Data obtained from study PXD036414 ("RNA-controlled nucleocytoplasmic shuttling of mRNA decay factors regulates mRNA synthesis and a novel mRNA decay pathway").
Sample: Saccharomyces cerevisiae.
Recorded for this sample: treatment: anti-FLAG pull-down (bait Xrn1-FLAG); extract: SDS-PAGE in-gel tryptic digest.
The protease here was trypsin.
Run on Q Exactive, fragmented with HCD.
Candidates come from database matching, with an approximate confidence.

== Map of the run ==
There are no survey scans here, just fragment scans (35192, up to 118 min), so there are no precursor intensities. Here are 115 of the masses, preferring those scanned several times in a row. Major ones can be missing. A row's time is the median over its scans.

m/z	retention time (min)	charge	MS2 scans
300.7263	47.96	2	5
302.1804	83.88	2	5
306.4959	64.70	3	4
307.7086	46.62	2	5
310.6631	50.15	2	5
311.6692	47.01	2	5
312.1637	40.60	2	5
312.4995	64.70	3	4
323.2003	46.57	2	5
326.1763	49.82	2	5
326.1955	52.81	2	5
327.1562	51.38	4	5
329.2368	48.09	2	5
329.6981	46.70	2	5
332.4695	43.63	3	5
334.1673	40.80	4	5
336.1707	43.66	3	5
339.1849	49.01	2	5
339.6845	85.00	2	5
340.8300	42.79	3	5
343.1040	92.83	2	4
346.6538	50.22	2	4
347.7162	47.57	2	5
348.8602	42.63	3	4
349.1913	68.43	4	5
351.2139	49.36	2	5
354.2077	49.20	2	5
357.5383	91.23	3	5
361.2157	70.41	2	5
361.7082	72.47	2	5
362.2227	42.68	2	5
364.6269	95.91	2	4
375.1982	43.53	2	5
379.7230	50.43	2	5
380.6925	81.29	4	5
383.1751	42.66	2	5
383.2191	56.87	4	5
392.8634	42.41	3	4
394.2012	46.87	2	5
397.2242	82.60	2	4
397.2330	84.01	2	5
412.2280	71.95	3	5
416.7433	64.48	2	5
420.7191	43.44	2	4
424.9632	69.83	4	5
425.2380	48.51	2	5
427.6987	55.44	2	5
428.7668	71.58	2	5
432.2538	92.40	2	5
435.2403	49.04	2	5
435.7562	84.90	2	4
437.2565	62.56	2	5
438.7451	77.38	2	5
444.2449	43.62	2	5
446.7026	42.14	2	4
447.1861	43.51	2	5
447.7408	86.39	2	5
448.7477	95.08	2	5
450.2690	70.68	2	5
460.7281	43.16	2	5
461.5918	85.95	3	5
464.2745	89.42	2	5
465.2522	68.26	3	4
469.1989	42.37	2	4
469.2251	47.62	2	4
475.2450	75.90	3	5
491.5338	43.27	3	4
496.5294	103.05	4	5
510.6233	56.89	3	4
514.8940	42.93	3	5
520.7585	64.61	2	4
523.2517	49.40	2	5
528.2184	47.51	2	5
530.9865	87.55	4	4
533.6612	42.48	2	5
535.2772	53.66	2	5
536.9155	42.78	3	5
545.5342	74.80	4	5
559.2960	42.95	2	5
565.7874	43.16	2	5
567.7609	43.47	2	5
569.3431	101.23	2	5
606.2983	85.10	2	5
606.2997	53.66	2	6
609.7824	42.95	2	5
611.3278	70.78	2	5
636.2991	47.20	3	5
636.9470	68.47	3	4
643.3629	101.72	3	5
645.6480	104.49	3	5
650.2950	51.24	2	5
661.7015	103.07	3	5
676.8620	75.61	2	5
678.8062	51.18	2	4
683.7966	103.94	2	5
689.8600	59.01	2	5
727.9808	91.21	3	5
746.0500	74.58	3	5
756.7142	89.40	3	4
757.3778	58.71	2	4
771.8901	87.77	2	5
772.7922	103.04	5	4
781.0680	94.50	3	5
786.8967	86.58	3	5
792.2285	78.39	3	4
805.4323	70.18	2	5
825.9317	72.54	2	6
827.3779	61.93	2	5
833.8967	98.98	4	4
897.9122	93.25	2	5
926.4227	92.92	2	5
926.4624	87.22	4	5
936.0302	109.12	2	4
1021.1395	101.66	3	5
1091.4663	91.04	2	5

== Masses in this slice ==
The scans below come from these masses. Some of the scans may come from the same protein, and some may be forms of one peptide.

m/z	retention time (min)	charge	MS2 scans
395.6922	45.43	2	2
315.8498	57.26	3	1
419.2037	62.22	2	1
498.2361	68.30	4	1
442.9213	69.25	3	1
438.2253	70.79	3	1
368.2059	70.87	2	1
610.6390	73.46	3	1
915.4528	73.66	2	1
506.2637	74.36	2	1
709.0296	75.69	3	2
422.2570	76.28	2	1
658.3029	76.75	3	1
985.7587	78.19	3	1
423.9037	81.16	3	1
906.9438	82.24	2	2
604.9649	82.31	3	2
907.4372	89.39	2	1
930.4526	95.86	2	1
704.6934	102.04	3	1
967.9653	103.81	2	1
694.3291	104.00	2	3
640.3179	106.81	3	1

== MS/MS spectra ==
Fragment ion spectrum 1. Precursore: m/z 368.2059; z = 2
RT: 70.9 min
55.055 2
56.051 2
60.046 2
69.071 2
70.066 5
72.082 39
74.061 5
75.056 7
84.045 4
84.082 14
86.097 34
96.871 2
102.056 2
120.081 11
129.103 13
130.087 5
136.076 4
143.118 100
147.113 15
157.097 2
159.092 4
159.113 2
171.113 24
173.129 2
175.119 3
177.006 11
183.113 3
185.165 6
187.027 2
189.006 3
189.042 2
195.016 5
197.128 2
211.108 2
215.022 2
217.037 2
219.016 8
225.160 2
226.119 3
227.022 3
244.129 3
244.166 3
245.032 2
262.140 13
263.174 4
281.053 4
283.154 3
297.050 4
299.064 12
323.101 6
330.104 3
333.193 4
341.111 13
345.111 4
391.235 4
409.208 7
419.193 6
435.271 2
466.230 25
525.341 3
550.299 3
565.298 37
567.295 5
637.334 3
Annotated peaks: 147.11 y1 +K, 262.14 y2 +D, 409.21 y3 +F, 466.23 y4 +G, 565.30 y5 +V, 283.15 y5++, 171.11 b2 +GI, 129.10 y1-H2O, 130.09 y1-NH3, 244.13 y2-H2O, 143.12 a2, 157.10 int VG, 419.19 int VGFD, 72.08 imm(V), 84.08 imm(K-NH3), 86.10 imm(L/I), 120.08 imm(F)
First choice: GIVGFDK (high, 99%)
Source protein: Clustered mitochondria protein 1 (CLU1, Q03690)

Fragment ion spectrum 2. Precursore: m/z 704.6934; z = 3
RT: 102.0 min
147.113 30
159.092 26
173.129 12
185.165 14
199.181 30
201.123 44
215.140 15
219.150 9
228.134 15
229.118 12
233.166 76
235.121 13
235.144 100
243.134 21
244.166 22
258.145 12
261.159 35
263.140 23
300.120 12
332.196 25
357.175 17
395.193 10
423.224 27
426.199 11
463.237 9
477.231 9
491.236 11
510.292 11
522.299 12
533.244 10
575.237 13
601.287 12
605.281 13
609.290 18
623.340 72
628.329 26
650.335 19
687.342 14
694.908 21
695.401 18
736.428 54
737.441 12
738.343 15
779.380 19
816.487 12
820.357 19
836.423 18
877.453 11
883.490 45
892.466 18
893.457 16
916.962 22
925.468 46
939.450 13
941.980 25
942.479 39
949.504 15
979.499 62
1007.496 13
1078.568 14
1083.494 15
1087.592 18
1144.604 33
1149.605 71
Annotated peaks: 147.11 y1 +K, 423.22 y3 +FE, 522.30 y4 +V, 623.34 y5 +T, 736.43 y6 +I, 883.49 y7 +F, 1087.59 y9 +GF, 1144.60 y10 +G, 925.47 y16++, 263.14 b2 +VY, 258.15 y2-H2O, 916.96 y16-NH3++, 533.24 b10-NH3++, 836.42 b15-H2O++, 235.14 a2, 332.20 a3, 491.24 int PHQQ, 605.28 int PHQQN
First choice: VYPHQQNTGGFFITVFEK (high, 99%)
Source protein: Multisite-specific tRNA:(cytosine-C(5))-methyltransferase (NCL1, P38205)
Probable second peptide in the scan: FIAVSLESDSLTK (2+, m/z 705.38): 261.16 b2, 650.34 y6, 779.38 y7, 892.47 y8, 979.50 y9, 1078.57 y10, 1149.61 y11

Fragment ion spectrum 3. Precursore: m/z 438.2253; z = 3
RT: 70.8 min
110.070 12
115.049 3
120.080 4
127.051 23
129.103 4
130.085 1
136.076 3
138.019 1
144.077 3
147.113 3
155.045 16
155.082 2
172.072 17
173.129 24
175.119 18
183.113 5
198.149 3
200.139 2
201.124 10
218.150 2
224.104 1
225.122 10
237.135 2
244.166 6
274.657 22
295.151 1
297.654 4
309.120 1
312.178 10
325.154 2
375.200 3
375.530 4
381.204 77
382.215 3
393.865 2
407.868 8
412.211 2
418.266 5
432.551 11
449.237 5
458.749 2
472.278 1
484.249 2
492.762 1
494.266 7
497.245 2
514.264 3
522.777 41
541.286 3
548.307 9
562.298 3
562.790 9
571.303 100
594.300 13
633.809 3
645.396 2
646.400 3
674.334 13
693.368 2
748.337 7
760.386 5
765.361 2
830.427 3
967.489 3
Annotated peaks: 175.12 y1 +R, 312.18 y2 +H, 449.24 y3 +H, 225.12 y3++, 548.31 y4 +V, 274.66 y4++, 760.39 y6 +PD, 458.75 y7++ +R, 494.27 y8++ +A, 522.78 y9++ +G, 571.30 y10++ +P, 381.20 y10+++, 172.07 b2 +GN, 765.36 b8, 295.15 y2-NH3, 514.26 y9-NH3++, 562.30 y10-H2O++, 562.79 y10-NH3++, 155.05 b2-NH3, 309.12 b4-NH3, 748.34 b8-NH3, 144.08 a2, 432.55 precursor-NH3+++, 155.08 int PG, 237.14 int VH, 594.30 int PGARPD, 110.07 imm(H)
First choice: GNPGARPDVHHR (high, 99%)
Source protein: Low-affinity Fe(2+) transport protein (FET4, P40988)

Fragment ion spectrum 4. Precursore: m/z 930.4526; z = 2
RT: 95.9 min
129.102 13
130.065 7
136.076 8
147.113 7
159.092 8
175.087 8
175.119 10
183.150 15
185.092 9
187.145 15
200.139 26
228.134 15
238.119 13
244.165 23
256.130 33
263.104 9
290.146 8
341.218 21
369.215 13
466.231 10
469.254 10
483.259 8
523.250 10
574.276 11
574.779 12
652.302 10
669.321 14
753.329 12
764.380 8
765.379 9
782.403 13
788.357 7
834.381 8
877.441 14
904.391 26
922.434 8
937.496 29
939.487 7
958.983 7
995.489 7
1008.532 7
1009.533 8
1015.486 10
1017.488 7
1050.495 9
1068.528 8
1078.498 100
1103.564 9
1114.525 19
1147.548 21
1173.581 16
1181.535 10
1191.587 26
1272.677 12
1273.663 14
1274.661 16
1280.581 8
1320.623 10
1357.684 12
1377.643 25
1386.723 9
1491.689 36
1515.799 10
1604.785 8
Annotated peaks: 175.12 y1 +R, 290.15 y2 +D, 753.33 y5 +NWY, 1078.50 y8 +PVE, 1191.59 y9 +L, 1320.62 y10 +E, 1377.64 y11 +G, 1491.69 y12 +N, 1604.79 y13 +I, 185.09 b2 +PS, 256.13 b3 +A, 369.22 b4 +I, 483.26 b5 +N, 669.32 b7 +GE, 782.40 b8 +L, 1173.58 y9-H2O, 238.12 b3-H2O, 466.23 b5-NH3, 523.25 b6-NH3, 652.30 b7-NH3, 765.38 b8-NH3, 228.13 a3, 341.22 a4, 136.08 imm(Y), 159.09 imm(W)
First choice: PSAINGELPVENWYDR (high, 99%)
Source protein: Low-affinity Fe(2+) transport protein (FET4, P40988)

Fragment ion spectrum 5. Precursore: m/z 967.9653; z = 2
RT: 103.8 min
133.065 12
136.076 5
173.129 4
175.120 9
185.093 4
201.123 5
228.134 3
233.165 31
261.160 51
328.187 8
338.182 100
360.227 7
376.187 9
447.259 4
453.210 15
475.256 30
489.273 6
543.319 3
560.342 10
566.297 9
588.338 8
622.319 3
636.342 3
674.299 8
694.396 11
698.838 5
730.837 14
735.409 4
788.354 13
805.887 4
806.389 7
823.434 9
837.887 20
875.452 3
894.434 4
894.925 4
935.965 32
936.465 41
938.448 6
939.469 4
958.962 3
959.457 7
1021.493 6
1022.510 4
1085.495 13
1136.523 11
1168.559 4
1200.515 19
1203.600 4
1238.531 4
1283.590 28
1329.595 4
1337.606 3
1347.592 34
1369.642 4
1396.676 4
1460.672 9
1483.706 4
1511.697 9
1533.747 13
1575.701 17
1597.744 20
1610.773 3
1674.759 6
Annotated peaks: 175.12 y1 +R, 338.18 y2 +Y, 453.21 y3 +D, 566.30 y4 +I, 694.40 y5 +K, 823.43 y6 +E, 938.45 y7 +D, 1085.50 y8 +M(ox), 1200.52 y9 +D, 1347.59 y10 +F, 674.30 y10++, 1460.67 y11 +I, 730.84 y11++, 1575.70 y12 +D, 788.35 y12++, 1674.76 y13 +V, 837.89 y13++, 894.43 y14++ +L, 261.16 b2 +FL, 360.23 b3 +V, 475.26 b4 +D, 588.34 b5 +I, 735.41 b6 +F, 1369.64 b11, 1597.74 b13 +ID, 1021.49 y8-CH4SO, 1136.52 y9-CH4SO, 1283.59 y10-CH4SO, 1329.60 y10-H2O, 1396.68 y11-CH4SO, 698.84 y11-CH4SO++, 1511.70 y12-CH4SO, 1610.77 y13-CH4SO, 805.89 y13-CH4SO++, 1533.75 b13-CH4SO, 233.17 a2, 447.26 a4, 560.34 a5, 935.97 precursor-CH4SO++, 958.96 precursor-H2O++, 959.46 precursor-NH3++, 328.19 int LVD, 376.19 int DIF, 136.08 imm(Y), 806.39 y13-CH4SO++ iso1, 936.47 precursor-CH4SO++ iso1
First choice: FLVDIFDM(ox)DEKIDYR (high, 99%)
Source protein: Low-affinity Fe(2+) transport protein (FET4, P40988)

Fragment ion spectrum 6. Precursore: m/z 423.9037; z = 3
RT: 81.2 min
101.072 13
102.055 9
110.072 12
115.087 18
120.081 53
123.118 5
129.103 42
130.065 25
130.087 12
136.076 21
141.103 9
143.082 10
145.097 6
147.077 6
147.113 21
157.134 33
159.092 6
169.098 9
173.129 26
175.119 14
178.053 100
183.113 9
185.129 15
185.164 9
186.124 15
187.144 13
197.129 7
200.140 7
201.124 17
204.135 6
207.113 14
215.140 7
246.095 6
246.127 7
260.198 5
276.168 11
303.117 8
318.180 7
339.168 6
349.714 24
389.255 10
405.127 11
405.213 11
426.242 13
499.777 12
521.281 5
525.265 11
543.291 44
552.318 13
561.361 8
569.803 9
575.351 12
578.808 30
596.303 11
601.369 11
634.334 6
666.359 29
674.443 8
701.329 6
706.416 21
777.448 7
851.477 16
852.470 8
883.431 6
Annotated peaks: 175.12 y1 +R, 276.17 y2 +T, 389.26 y3 +L, 552.32 y4 +Y, 666.36 y5 +N, 851.48 y6 +K(cam), 426.24 y6++, 499.78 y7++ +F, 543.29 y8++ +S, 578.81 y9++ +A, 185.13 b2 +LA, 186.12 y3-H2O++, 569.80 y9-H2O++, 157.13 a2, 120.08 imm(F), 136.08 imm(Y)
First choice: LASFK(cam)NYLTR (fairly high, 90%)
Source protein: Low-affinity Fe(2+) transport protein (FET4, P40988)

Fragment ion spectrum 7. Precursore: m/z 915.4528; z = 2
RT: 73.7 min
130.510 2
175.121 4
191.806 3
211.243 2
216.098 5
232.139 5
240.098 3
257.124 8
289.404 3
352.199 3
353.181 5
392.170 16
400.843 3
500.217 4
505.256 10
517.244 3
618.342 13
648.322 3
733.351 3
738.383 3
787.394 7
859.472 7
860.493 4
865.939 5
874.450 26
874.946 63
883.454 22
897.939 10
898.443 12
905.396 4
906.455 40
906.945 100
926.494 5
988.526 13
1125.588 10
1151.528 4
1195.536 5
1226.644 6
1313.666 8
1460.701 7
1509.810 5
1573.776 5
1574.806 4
Annotated peaks: 175.12 y1 +R, 232.14 y2 +G, 392.17 y3 +C(cam), 505.26 y4 +I, 618.34 y5 +L, 859.47 y7 +QI, 988.53 y8 +E, 1125.59 y9 +H, 1226.64 y10 +T, 1313.67 y11 +S, 1460.70 y12 +M(ox), 1573.78 y13 +L, 787.39 y13++, 257.12 b2 +QQ, 517.24 b4 +LM(ox), 648.32 y11-H2O++, 240.10 b2-NH3, 352.20 b3-H2O, 353.18 b3-NH3, 500.22 b4-NH3, 1195.54 b10-NH3, 883.45 precursor-CH4SO++, 906.46 precursor-H2O++, 906.95 precursor-NH3++
First choice: QQLM(ox)STHEQILIC(cam)GR (high, 99%)
Source protein: Low-affinity Fe(2+) transport protein (FET4, P40988)

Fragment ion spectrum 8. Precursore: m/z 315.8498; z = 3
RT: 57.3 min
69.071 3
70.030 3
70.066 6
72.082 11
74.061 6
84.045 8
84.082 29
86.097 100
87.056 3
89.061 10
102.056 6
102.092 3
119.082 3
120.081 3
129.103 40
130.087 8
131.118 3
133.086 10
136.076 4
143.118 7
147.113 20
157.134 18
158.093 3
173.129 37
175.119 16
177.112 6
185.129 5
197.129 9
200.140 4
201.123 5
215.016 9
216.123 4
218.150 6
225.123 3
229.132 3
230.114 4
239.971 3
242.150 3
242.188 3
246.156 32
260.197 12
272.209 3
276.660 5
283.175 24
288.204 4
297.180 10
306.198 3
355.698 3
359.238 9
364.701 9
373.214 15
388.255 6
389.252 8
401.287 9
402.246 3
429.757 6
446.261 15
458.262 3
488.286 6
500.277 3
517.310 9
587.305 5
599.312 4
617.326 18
Annotated peaks: 175.12 y1 +R, 246.16 y2 +A, 359.24 y3 +I, 488.29 y4 +E, 617.33 y5 +E, 373.21 y6++ +K, 429.76 y7++ +L, 201.12 b2 +SL, 458.26 b4 +KE, 587.31 b5 +E, 158.09 y1-NH3, 229.13 y2-NH3, 599.31 y5-H2O, 364.70 y6-NH3++, 173.13 a2, 157.13 int IA-CO, 185.13 int IA, 242.19 int LK, 84.05 imm(E-H2O), 84.08 imm(K-NH3), 86.10 imm(L/I), 102.06 imm(E)
First choice: SLKEEIAR (high, 99%)
Source protein: Myosin-2 (MYO2, P19524)

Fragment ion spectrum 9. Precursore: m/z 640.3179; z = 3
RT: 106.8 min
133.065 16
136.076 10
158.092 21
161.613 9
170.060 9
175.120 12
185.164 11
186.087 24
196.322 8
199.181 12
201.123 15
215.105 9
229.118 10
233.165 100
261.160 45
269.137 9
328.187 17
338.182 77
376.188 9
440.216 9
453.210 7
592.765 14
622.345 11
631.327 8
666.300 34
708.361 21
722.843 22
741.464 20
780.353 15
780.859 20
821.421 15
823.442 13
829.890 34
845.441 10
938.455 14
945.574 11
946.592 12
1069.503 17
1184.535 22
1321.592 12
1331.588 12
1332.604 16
Compared with scan 5, the neutral mass is about 15.98 Da lighter. Shared peaks include scan 5's b2, y1, y2, y3, y6 and y7. Moved by the same mass, divided by the ion's charge: that scan's y8 to 1069.50, y9 to 1184.54, y10 to 1331.59, y10++ to 666.30, y11++ to 722.84.
Annotated peaks: 175.12 y1 +R, 338.18 y2 +Y, 453.21 y3 +D, 823.44 y6 +EKI, 938.46 y7 +D, 1069.50 y8 +M, 1184.54 y9 +D, 592.77 y9++, 1331.59 y10 +F, 666.30 y10++, 722.84 y11++ +I, 780.35 y12++ +D, 829.89 y13++ +V, 261.16 b2 +FL, 158.09 y1-NH3, 233.17 a2, 201.12 int DI-CO, 215.11 int VD, 229.12 int DI, 328.19 int LVD, 376.19 int DIF, 136.08 imm(Y), 780.86 y12++ iso1
First choice: FLVDIFDMDEKIDYR (fairly high, 90%)
Source protein: Low-affinity Fe(2+) transport protein (FET4, P40988)

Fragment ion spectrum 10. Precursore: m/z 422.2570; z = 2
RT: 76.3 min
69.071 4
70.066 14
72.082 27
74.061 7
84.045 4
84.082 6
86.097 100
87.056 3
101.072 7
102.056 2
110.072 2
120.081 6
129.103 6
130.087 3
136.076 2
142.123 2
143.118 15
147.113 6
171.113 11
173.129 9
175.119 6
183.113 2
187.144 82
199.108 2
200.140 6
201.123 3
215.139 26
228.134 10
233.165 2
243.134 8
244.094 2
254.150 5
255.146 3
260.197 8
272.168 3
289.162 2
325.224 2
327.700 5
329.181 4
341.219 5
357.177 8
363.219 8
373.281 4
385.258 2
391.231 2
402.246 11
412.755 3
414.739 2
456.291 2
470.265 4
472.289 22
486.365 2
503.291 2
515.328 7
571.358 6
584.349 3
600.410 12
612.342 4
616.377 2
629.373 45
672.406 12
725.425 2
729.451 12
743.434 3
Annotated peaks: 175.12 y1 +R, 289.16 y2 +N, 402.25 y3 +L, 515.33 y4 +I, 629.37 y5 +N, 215.14 b2 +TI, 329.18 b3 +N, 612.34 y5-NH3, 725.43 y6-NH3, 363.22 y6-NH3++, 74.06 a1, 187.14 a2, 200.14 int IN-CO, 228.13 int IN, 341.22 int INI, 86.10 imm(L/I), 87.06 imm(N)
First choice: TINILNR (fairly high, 95%)
Source protein: Clustered mitochondria protein 1 (CLU1, Q03690)
Probable second peptide in the scan: VATVSLPR (2+, m/z 421.76): 171.11 b2, 385.26 y3, 472.29 y4, 571.36 y5, 672.41 y6

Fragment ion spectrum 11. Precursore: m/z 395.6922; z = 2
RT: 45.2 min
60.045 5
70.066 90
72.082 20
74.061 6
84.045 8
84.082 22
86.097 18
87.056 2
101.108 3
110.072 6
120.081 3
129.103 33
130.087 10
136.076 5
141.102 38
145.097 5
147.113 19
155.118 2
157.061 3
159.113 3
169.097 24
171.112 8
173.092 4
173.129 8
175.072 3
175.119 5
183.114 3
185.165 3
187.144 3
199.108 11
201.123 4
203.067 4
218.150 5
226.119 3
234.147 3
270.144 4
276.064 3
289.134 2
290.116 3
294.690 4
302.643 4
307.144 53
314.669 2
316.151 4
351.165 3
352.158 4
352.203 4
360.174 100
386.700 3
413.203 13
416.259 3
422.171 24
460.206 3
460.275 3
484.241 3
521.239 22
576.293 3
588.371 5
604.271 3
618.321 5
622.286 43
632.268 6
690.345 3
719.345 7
Annotated peaks: 147.11 y1 +K, 307.14 y2 +C(cam), 422.17 y3 +D, 521.24 y4 +V, 622.29 y5 +T, 719.35 y6 +P, 360.17 y6++, 169.10 b2 +AP, 270.14 b3 +T, 484.24 b5 +VD, 129.10 y1-H2O, 130.09 y1-NH3, 289.13 y2-H2O, 290.12 y2-NH3, 604.27 y5-H2O, 302.64 y5-H2O++, 351.17 y6-H2O++, 141.10 a2, 171.11 int PT-CO, 173.13 int TV-CO, 183.11 int TV-H2O, 199.11 int PT, 201.12 int TV, 276.06 int DC(cam), 316.15 int TVD, 413.20 int PTVD, 70.07 imm(P), 72.08 imm(V), 74.06 imm(T), 84.08 imm(K-NH3), 101.11 imm(K)
First choice: APTVDC(cam)K (high, 99%)
Source protein: Low-affinity Fe(2+) transport protein (FET4, P40988)

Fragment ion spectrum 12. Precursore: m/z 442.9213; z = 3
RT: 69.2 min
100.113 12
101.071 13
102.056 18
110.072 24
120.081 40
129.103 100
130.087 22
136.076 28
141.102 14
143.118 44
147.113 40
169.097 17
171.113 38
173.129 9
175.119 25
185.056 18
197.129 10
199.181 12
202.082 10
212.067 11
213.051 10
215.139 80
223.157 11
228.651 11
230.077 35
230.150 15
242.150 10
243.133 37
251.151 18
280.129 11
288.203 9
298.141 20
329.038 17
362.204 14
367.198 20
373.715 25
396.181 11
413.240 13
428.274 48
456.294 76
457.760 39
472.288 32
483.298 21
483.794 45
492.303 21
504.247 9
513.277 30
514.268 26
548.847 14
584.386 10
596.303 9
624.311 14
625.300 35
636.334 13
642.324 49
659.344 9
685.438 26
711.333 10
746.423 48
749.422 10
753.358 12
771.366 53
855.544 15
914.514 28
Annotated peaks: 147.11 y1 +K, 746.42 y6, 373.72 y6++, 914.51 y8 +PA, 457.76 y8++, 171.11 b2 +LG, 413.24 b4 +IE, 129.10 y1-H2O, 130.09 y1-NH3, 513.28 y9-H2O++, 143.12 a2, 280.13 int EPA-H2O, 298.14 int EPA, 102.06 imm(E)
First choice: LGIEPAPC(cam)TLKK (fairly high, 90%)
Source protein: Ribose-phosphate pyrophosphokinase 1 (PRS1, P32895)

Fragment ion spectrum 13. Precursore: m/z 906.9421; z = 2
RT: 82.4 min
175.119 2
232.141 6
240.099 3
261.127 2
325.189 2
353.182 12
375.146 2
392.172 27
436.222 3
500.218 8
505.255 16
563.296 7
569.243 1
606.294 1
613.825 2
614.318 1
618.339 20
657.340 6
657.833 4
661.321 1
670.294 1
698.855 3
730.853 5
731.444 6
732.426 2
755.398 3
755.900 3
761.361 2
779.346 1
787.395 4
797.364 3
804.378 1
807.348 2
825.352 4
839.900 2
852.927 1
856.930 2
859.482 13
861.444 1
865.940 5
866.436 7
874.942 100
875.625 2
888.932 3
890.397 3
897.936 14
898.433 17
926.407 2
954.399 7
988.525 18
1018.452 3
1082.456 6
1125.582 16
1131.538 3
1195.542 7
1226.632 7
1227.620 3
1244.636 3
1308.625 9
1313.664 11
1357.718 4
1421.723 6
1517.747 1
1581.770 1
Relative to scan 7, the neutral mass is about 17.02 Da lighter. Shared peaks include that scan's y4, y5, y7, y8, y9, y10, y11 and y13++. Moved by the same mass: that scan's b2 to 240.10, b4 to 500.22.
Annotated peaks: 175.12 y1 +R, 232.14 y2 +G, 392.17 y3 +C(cam), 505.26 y4 +I, 618.34 y5 +L, 859.48 y7 +QI, 988.53 y8 +E, 1125.58 y9 +H, 563.30 y9++, 1226.63 y10 +T, 613.83 y10++, 1313.66 y11 +S, 657.34 y11++, 730.85 y12++ +M(ox), 787.40 y13++ +L, 240.10 b2 +(pyro)-QQ, 353.18 b3 +L, 500.22 b4 +M(ox), 825.35 b7 +STH, 954.40 b8 +E, 1082.46 b9 +Q, 1195.54 b10 +I, 1308.63 b11 +L, 375.15 y3-NH3, 698.86 y12-CH4SO++, 755.40 y13-CH4SO++, 436.22 b4-CH4SO, 569.24 b5-H2O, 761.36 b7-CH4SO, 807.35 b7-H2O, 890.40 b8-CH4SO, 1131.54 b10-CH4SO, 1244.64 b11-CH4SO, 1357.72 b12-CH4SO, 1517.75 b13-CH4SO, 325.19 a3, 797.36 a7, 926.41 a8, 874.94 precursor-CH4SO++, 897.94 precursor-H2O++, 898.43 precursor-NH3++, 261.13 int LM(ox), 755.90 y13-CH4SO++ iso1
First choice: (pyro)-QQLM(ox)STHEQILIC(cam)GR (high, 99%)
Source protein: Low-affinity Fe(2+) transport protein (FET4, P40988)

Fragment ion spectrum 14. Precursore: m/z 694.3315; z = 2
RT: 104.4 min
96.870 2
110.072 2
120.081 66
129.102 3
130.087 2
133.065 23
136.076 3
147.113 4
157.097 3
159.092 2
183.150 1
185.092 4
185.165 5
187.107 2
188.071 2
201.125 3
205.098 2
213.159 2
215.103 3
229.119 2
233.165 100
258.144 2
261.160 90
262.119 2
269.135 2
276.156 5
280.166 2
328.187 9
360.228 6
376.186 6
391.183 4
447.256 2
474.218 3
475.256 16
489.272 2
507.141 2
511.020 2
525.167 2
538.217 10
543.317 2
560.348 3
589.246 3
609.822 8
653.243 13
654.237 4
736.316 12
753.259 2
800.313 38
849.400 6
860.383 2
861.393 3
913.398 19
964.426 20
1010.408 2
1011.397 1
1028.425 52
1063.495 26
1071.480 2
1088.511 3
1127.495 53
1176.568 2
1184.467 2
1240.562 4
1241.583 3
Against scan 5, this peptide measures about 547.27 Da lighter. The peaks in common include scan 5's b2, b3 and b4. Shifted by that mass: scan 5's y7 to 391.18 (y3 here), y8 to 538.22 (y4 here), y9 to 653.24 (y5 here), y10 to 800.31 (y6 here), y11 to 913.40 (y7 here).
Annotated peaks: 147.11 y1 +K, 276.16 y2 +E, 391.18 y3 +D, 538.22 y4 +M(ox), 653.24 y5 +D, 800.31 y6 +F, 913.40 y7 +I, 1028.43 y8 +D, 1127.50 y9 +V, 261.16 b2 +FL, 360.23 b3 +V, 475.26 b4 +D, 129.10 y1-H2O, 130.09 y1-NH3, 258.14 y2-H2O, 474.22 y4-CH4SO, 589.25 y5-CH4SO, 736.32 y6-CH4SO, 849.40 y7-CH4SO, 964.43 y8-CH4SO, 1010.41 y8-H2O, 1011.40 y8-NH3, 1063.50 y9-CH4SO, 233.17 a2, 185.17 int LV-CO, 187.11 int VD-CO, 201.13 int DI-CO, 213.16 int LV, 215.10 int VD, 229.12 int DI, 328.19 int LVD, 376.19 int DIF, 507.14 int DM(ox)DE, 525.17 int FDM(ox)D, 120.08 imm(F)
First choice: FLVDIFDM(ox)DEK (fairly high, 90%)
Source protein: Low-affinity Fe(2+) transport protein (FET4, P40988)

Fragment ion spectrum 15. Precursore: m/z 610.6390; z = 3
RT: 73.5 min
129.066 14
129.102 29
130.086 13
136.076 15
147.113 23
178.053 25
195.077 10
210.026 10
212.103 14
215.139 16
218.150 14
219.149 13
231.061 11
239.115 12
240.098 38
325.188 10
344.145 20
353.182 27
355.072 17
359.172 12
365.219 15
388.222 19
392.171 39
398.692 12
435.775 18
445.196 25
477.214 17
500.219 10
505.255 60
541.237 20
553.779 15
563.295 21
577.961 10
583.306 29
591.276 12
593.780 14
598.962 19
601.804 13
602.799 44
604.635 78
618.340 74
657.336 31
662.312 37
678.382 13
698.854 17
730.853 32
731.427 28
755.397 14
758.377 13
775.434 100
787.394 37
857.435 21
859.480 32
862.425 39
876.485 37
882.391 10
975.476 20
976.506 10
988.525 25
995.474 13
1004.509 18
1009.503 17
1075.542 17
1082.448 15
The same neutral mass as scan 7, at another charge and at about the same time. Shared peaks include scan 7's y3, y4, y5, y7, y8 and y13++.
Annotated peaks: 392.17 y3 +C(cam)GR, 505.26 y4 +I, 618.34 y5 +L, 731.43 y6 +I, 859.48 y7 +Q, 988.53 y8 +E, 563.30 y9++ +H, 657.34 y11++ +ST, 730.85 y12++ +M(ox), 787.39 y13++ +L, 698.85 y12-CH4SO++, 755.40 y13-CH4SO++, 239.12 b2-H2O, 240.10 b2-NH3, 353.18 b3-NH3, 500.22 b4-NH3, 477.21 b8-H2O++, 1082.45 b9-NH3, 541.24 b9-H2O++, 604.64 precursor-H2O+++
First choice: QQLM(ox)STHEQILIC(cam)GR (high, 99%)
Source protein: Low-affinity Fe(2+) transport protein (FET4, P40988)

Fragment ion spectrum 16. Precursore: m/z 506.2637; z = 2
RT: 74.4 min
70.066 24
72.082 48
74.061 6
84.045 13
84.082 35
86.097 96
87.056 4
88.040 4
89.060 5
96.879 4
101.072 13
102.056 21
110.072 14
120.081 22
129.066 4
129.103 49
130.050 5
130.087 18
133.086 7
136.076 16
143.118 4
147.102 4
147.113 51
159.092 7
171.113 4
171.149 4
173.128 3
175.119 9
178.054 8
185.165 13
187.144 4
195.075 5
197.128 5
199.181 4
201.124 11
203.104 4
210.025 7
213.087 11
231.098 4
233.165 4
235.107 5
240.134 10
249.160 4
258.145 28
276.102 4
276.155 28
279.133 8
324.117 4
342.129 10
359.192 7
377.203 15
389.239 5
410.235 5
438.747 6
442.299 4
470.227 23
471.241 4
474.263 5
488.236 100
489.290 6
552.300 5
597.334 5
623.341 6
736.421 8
Annotated peaks: 147.11 y1 +K, 276.16 y2 +E, 389.24 y3 +L, 552.30 y4 +Y, 623.34 y5 +A, 736.42 y6 +L, 129.07 b2 +AG, 276.10 b3 +M(ox), 129.10 y1-H2O, 130.09 y1-NH3, 258.15 y2-H2O, 101.07 a2, 474.26 precursor-CH4SO++, 84.05 imm(E-H2O), 84.08 imm(K-NH3), 86.10 imm(L/I), 102.06 imm(E), 136.08 imm(Y)
First choice: AGM(ox)LAYLEK (high, 99%)
Source protein: Myosin-2 (MYO2, P19524)

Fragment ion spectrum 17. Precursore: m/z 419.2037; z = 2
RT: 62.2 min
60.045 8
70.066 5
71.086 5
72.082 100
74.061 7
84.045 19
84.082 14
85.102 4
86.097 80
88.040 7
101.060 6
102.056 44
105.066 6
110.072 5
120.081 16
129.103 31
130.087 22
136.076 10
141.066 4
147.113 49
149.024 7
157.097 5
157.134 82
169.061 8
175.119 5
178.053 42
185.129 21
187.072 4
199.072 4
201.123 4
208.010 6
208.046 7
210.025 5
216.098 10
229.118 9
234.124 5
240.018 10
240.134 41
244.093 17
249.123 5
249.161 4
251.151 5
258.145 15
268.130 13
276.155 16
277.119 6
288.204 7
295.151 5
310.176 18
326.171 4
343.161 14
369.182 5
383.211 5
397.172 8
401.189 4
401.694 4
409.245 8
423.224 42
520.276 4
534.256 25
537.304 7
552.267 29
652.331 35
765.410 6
Annotated peaks: 147.11 y1 +K, 276.16 y2 +E, 423.22 y3 +F, 552.27 y4 +E, 326.17 y5++ +V, 187.07 b2 +EG, 129.10 y1-H2O, 130.09 y1-NH3, 534.26 y4-H2O, 169.06 b2-H2O, 268.13 b3-H2O, 397.17 b4-H2O, 102.06 a1, 258.15 a3, 72.08 imm(V), 84.05 imm(E-H2O), 84.08 imm(K-NH3), 120.08 imm(F)
First choice: EGVEFEK (high, 99%)
Source protein: Clustered mitochondria protein 1 (CLU1, Q03690)

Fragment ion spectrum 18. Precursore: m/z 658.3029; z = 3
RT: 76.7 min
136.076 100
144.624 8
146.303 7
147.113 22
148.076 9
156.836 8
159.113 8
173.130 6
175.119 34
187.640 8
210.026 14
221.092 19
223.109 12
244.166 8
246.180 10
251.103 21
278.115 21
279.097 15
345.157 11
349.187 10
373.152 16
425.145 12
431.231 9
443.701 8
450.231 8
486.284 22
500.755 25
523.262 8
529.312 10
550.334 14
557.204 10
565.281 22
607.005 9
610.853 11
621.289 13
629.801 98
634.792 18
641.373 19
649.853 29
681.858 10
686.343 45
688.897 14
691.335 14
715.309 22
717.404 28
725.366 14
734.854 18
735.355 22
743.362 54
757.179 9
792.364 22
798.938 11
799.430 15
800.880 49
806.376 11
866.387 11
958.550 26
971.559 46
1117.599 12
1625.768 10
Annotated peaks: 175.12 y1 +R, 450.23 y7++, 500.76 y8++ +T, 565.28 y9++ +E, 629.80 y10++ +E, 686.34 y11++ +I, 743.36 y12++ +N, 800.88 y13++ +D, 373.15 b3 +(pyro)-QNF, 715.31 b6 +DNI, 621.29 y10-NH3++, 734.85 y12-NH3++, 792.36 y13-NH3++, 345.16 a3, 136.08 imm(Y), 735.36 y12-NH3++ iso1
First choice: (pyro)-QNFDNIEETGNRYPHR (high, 99%)
Source protein: Clustered mitochondria protein 1 (CLU1, Q03690)

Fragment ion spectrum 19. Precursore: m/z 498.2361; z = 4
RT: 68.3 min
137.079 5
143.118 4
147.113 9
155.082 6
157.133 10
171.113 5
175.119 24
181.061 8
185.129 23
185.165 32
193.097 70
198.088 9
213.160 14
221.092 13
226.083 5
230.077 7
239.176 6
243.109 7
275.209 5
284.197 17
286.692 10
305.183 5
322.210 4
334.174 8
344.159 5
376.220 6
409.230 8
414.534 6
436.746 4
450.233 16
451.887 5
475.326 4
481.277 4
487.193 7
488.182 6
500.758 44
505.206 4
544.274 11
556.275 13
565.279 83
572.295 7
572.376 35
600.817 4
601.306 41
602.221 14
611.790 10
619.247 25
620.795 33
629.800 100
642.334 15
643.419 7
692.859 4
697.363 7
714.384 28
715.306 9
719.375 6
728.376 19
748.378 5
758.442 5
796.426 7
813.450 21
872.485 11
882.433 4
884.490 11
Relative to scan 18, this peptide measures about 17.03 Da heavier. The peaks in common include scan 18's y1, y7++, y8++, y9++ and y10++.
Annotated peaks: 175.12 y1 +R, 409.23 y3 +PH, 572.30 y4 +Y, 450.23 y7++ +GNR, 500.76 y8++ +T, 334.17 y8+++, 565.28 y9++ +E, 629.80 y10++ +E, 243.11 b2 +QN, 505.21 b4 +FD, 619.25 b5 +N, 882.43 y7-NH3, 556.28 y9-H2O++, 620.80 y10-H2O++, 226.08 b2-NH3, 487.19 b4-H2O, 488.18 b4-NH3, 602.22 b5-NH3, 715.31 b6-NH3, 230.08 int DN
First choice: QNFDNIEETGNRYPHR (high, 99%)
Source protein: Clustered mitochondria protein 1 (CLU1, Q03690)

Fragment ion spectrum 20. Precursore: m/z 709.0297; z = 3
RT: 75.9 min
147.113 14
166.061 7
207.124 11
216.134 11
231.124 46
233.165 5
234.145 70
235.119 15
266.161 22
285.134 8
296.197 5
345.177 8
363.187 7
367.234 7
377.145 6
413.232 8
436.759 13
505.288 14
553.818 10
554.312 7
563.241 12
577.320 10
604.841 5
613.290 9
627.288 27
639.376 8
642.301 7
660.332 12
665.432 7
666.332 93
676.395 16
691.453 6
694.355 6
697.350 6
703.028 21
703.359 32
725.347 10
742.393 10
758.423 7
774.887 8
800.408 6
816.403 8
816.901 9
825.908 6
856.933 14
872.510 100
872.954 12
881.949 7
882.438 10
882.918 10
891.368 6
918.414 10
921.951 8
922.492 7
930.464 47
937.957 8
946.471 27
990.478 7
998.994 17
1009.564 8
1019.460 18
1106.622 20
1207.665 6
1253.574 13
Annotated peaks: 147.11 y1 +K, 234.15 y2 +S, 363.19 y3 +E, 577.32 y5 +TI, 676.40 y6 +V, 872.51 y8 +PV, 436.76 y8++, 1009.56 y9 +H, 505.29 y9++, 1106.62 y10 +P, 553.82 y10++, 1207.67 y11 +T, 742.39 y13++ +FE, 856.93 y15++ +ND, 930.46 y16++ +F, 998.99 y17++ +H, 666.33 y17+++, 266.16 b2 +KH, 413.23 b3 +F, 642.30 b5 +ND, 918.41 b7 +FE, 1019.46 b8 +T, 1253.57 b10 +PH, 627.29 b10++, 725.35 b12++ +PV, 774.89 b13++ +V, 881.95 b15++ +TI, 946.47 b16++ +E, 216.13 y2-H2O, 345.18 y3-H2O, 758.42 y7-NH3, 921.95 y16-NH3++, 990.48 y17-NH3++, 816.40 b14-H2O++, 816.90 b14-NH3++, 872.95 b15-H2O++, 937.96 b16-NH3++, 703.03 precursor-H2O+++, 703.36 precursor-NH3+++, 207.12 int PH-CO, 235.12 int PH, 285.13 int HF, 296.20 int PVV, 377.15 int FND, 639.38 int PVVTIE
First choice: KHFNDFETPHPVVTIESK (high, 99%)
Source protein: Low-affinity Fe(2+) transport protein (FET4, P40988)

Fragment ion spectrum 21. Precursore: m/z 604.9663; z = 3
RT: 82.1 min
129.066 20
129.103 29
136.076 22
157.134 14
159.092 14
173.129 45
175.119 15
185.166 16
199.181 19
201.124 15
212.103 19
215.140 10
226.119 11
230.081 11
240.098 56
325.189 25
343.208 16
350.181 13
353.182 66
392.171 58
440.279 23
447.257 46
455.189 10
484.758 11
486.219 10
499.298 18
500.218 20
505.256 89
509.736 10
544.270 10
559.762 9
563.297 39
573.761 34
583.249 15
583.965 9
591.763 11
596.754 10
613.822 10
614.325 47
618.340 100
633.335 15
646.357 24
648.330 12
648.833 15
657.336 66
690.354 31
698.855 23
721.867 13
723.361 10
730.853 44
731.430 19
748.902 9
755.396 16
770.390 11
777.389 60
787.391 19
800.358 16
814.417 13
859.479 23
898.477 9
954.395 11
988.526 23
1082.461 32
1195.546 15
The same neutral mass as scan 13, at another charge and at about the same time. Shared peaks include that scan's y5, y7, y8, y9++, y10++, y11++, y12++ and y13++.
Annotated peaks: 175.12 y1 +R, 392.17 y3 +C(cam)G, 505.26 y4 +I, 618.34 y5 +L, 731.43 y6 +I, 859.48 y7 +Q, 988.53 y8 +E, 563.30 y9++ +H, 613.82 y10++ +T, 657.34 y11++ +S, 730.85 y12++ +M(ox), 787.39 y13++ +L, 240.10 b2 +(pyro)-QQ, 353.18 b3 +L, 500.22 b4 +M(ox), 954.40 b8, 1082.46 b9 +Q, 1195.55 b10 +I, 648.33 y11-H2O++, 698.86 y12-CH4SO++, 755.40 y13-CH4SO++, 212.10 a2, 325.19 a3, 455.19 int STHE, 648.83 y11-H2O++ iso1
First choice: (pyro)-QQLM(ox)STHEQILIC(cam)GR (high, 99%)
Source protein: Low-affinity Fe(2+) transport protein (FET4, P40988)

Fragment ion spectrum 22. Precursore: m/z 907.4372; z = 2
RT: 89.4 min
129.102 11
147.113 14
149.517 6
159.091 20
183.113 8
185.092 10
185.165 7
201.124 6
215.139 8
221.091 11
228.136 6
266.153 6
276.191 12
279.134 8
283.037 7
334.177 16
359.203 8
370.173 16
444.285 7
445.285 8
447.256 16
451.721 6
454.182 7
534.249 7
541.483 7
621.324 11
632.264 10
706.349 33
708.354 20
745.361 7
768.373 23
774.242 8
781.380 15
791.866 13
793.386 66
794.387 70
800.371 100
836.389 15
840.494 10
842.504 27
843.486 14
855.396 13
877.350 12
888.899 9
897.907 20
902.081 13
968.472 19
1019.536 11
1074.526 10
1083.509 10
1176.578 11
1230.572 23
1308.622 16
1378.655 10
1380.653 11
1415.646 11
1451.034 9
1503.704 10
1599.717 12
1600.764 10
Annotated peaks: 147.11 y1 +K, 621.32 y5, 708.35 y6 +S, 855.40 y7 +M(ox), 968.47 y8 +L, 1083.51 y9 +D, 1230.57 y10 +F, 1415.65 y12 +GQ, 1599.72 y14 +PS, 800.37 y14++, 215.14 b2 +IT, 129.10 y1-H2O, 768.37 y14-CH4SO++, 791.87 y14-NH3++, 370.17 int PSGQ, 632.26 int PSGQFD
First choice: ITPSGQFDLM(ox)SPTFEK (high, 99%)
Source protein: ER membrane protein complex subunit 1 (EMC1, P25574)

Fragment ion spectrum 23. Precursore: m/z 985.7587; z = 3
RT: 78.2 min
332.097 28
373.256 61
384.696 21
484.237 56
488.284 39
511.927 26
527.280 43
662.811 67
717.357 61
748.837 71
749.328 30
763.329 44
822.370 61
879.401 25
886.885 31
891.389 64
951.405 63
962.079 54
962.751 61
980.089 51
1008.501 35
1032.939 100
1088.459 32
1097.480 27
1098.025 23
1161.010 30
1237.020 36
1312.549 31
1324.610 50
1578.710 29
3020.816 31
Annotated peaks: 373.26 y3 +VVR, 488.28 y4 +D, 717.36 y6 +ND, 1008.50 y8 +YK, 1324.61 y11 +SND, 662.81 y11++, 748.84 y13++ +GD, 822.37 y14++ +F, 886.89 y15++ +E, 951.41 y16++ +E, 1032.94 y17++ +Y, 1161.01 y19++ +KQ, 962.08 y24+++, 484.24 b5, 763.33 b7 +C(triox)K, 891.39 b8 +Q, 1312.55 b11 +YEE, 1088.46 y18-NH3++, 980.09 precursor-NH3+++
First choice: APTVDC(triox)KQYEEFGDSNDYKNDDVVR (fairly high, 85%)
Source protein: Low-affinity Fe(2+) transport protein (FET4, P40988)

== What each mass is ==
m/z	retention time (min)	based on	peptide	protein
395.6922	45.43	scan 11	APTVDC(cam)K	FET4
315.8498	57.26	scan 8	SLKEEIAR	MYO2
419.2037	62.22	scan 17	EGVEFEK	CLU1
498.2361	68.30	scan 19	QNFDNIEETGNRYPHR	CLU1
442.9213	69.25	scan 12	LGIEPAPC(cam)TLKK	PRS1
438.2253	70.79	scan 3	GNPGARPDVHHR	FET4
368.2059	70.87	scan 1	GIVGFDK	CLU1
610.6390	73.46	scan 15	QQLM(ox)STHEQILIC(cam)GR	FET4
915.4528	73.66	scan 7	QQLM(ox)STHEQILIC(cam)GR	FET4
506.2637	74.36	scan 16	AGM(ox)LAYLEK	MYO2
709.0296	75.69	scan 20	KHFNDFETPHPVVTIESK	FET4
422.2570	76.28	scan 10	TINILNR	CLU1
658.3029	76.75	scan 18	(pyro)-QNFDNIEETGNRYPHR	CLU1
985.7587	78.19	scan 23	APTVDC(triox)KQYEEFGDSNDYKNDDVVR	FET4
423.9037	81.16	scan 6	LASFK(cam)NYLTR	FET4
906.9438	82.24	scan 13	(pyro)-QQLM(ox)STHEQILIC(cam)GR	FET4
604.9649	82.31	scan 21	(pyro)-QQLM(ox)STHEQILIC(cam)GR	FET4
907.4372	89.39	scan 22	ITPSGQFDLM(ox)SPTFEK	EMC1
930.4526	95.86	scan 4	PSAINGELPVENWYDR	FET4
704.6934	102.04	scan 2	VYPHQQNTGGFFITVFEK	NCL1
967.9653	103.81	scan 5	FLVDIFDM(ox)DEKIDYR	FET4
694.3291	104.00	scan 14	FLVDIFDM(ox)DEK	FET4
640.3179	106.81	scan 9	FLVDIFDMDEKIDYR	FET4

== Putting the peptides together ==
- Scans 1, 10, 17, 18 and 19: 4 peptides of Clustered mitochondria protein 1 (CLU1, Q03690). These scans cover residues 459-465, 572-578, 598-613 and 633-639 of its 1277 residues.
- Scans 3, 4, 5, 6, 7, 9, 11, 13, 14, 15, 20, 21 and 23: 9 peptides of Low-affinity Fe(2+) transport protein (FET4, P40988). These scans cover residues 9-45, 145-159, 164-173, 199-214, 306-320 and 323-340 of its 552 residues.
- Scans 8 and 16: 2 peptides of Myosin-2 (MYO2, P19524). These scans cover residues 770-778 and 1072-1079 of its 1574 residues.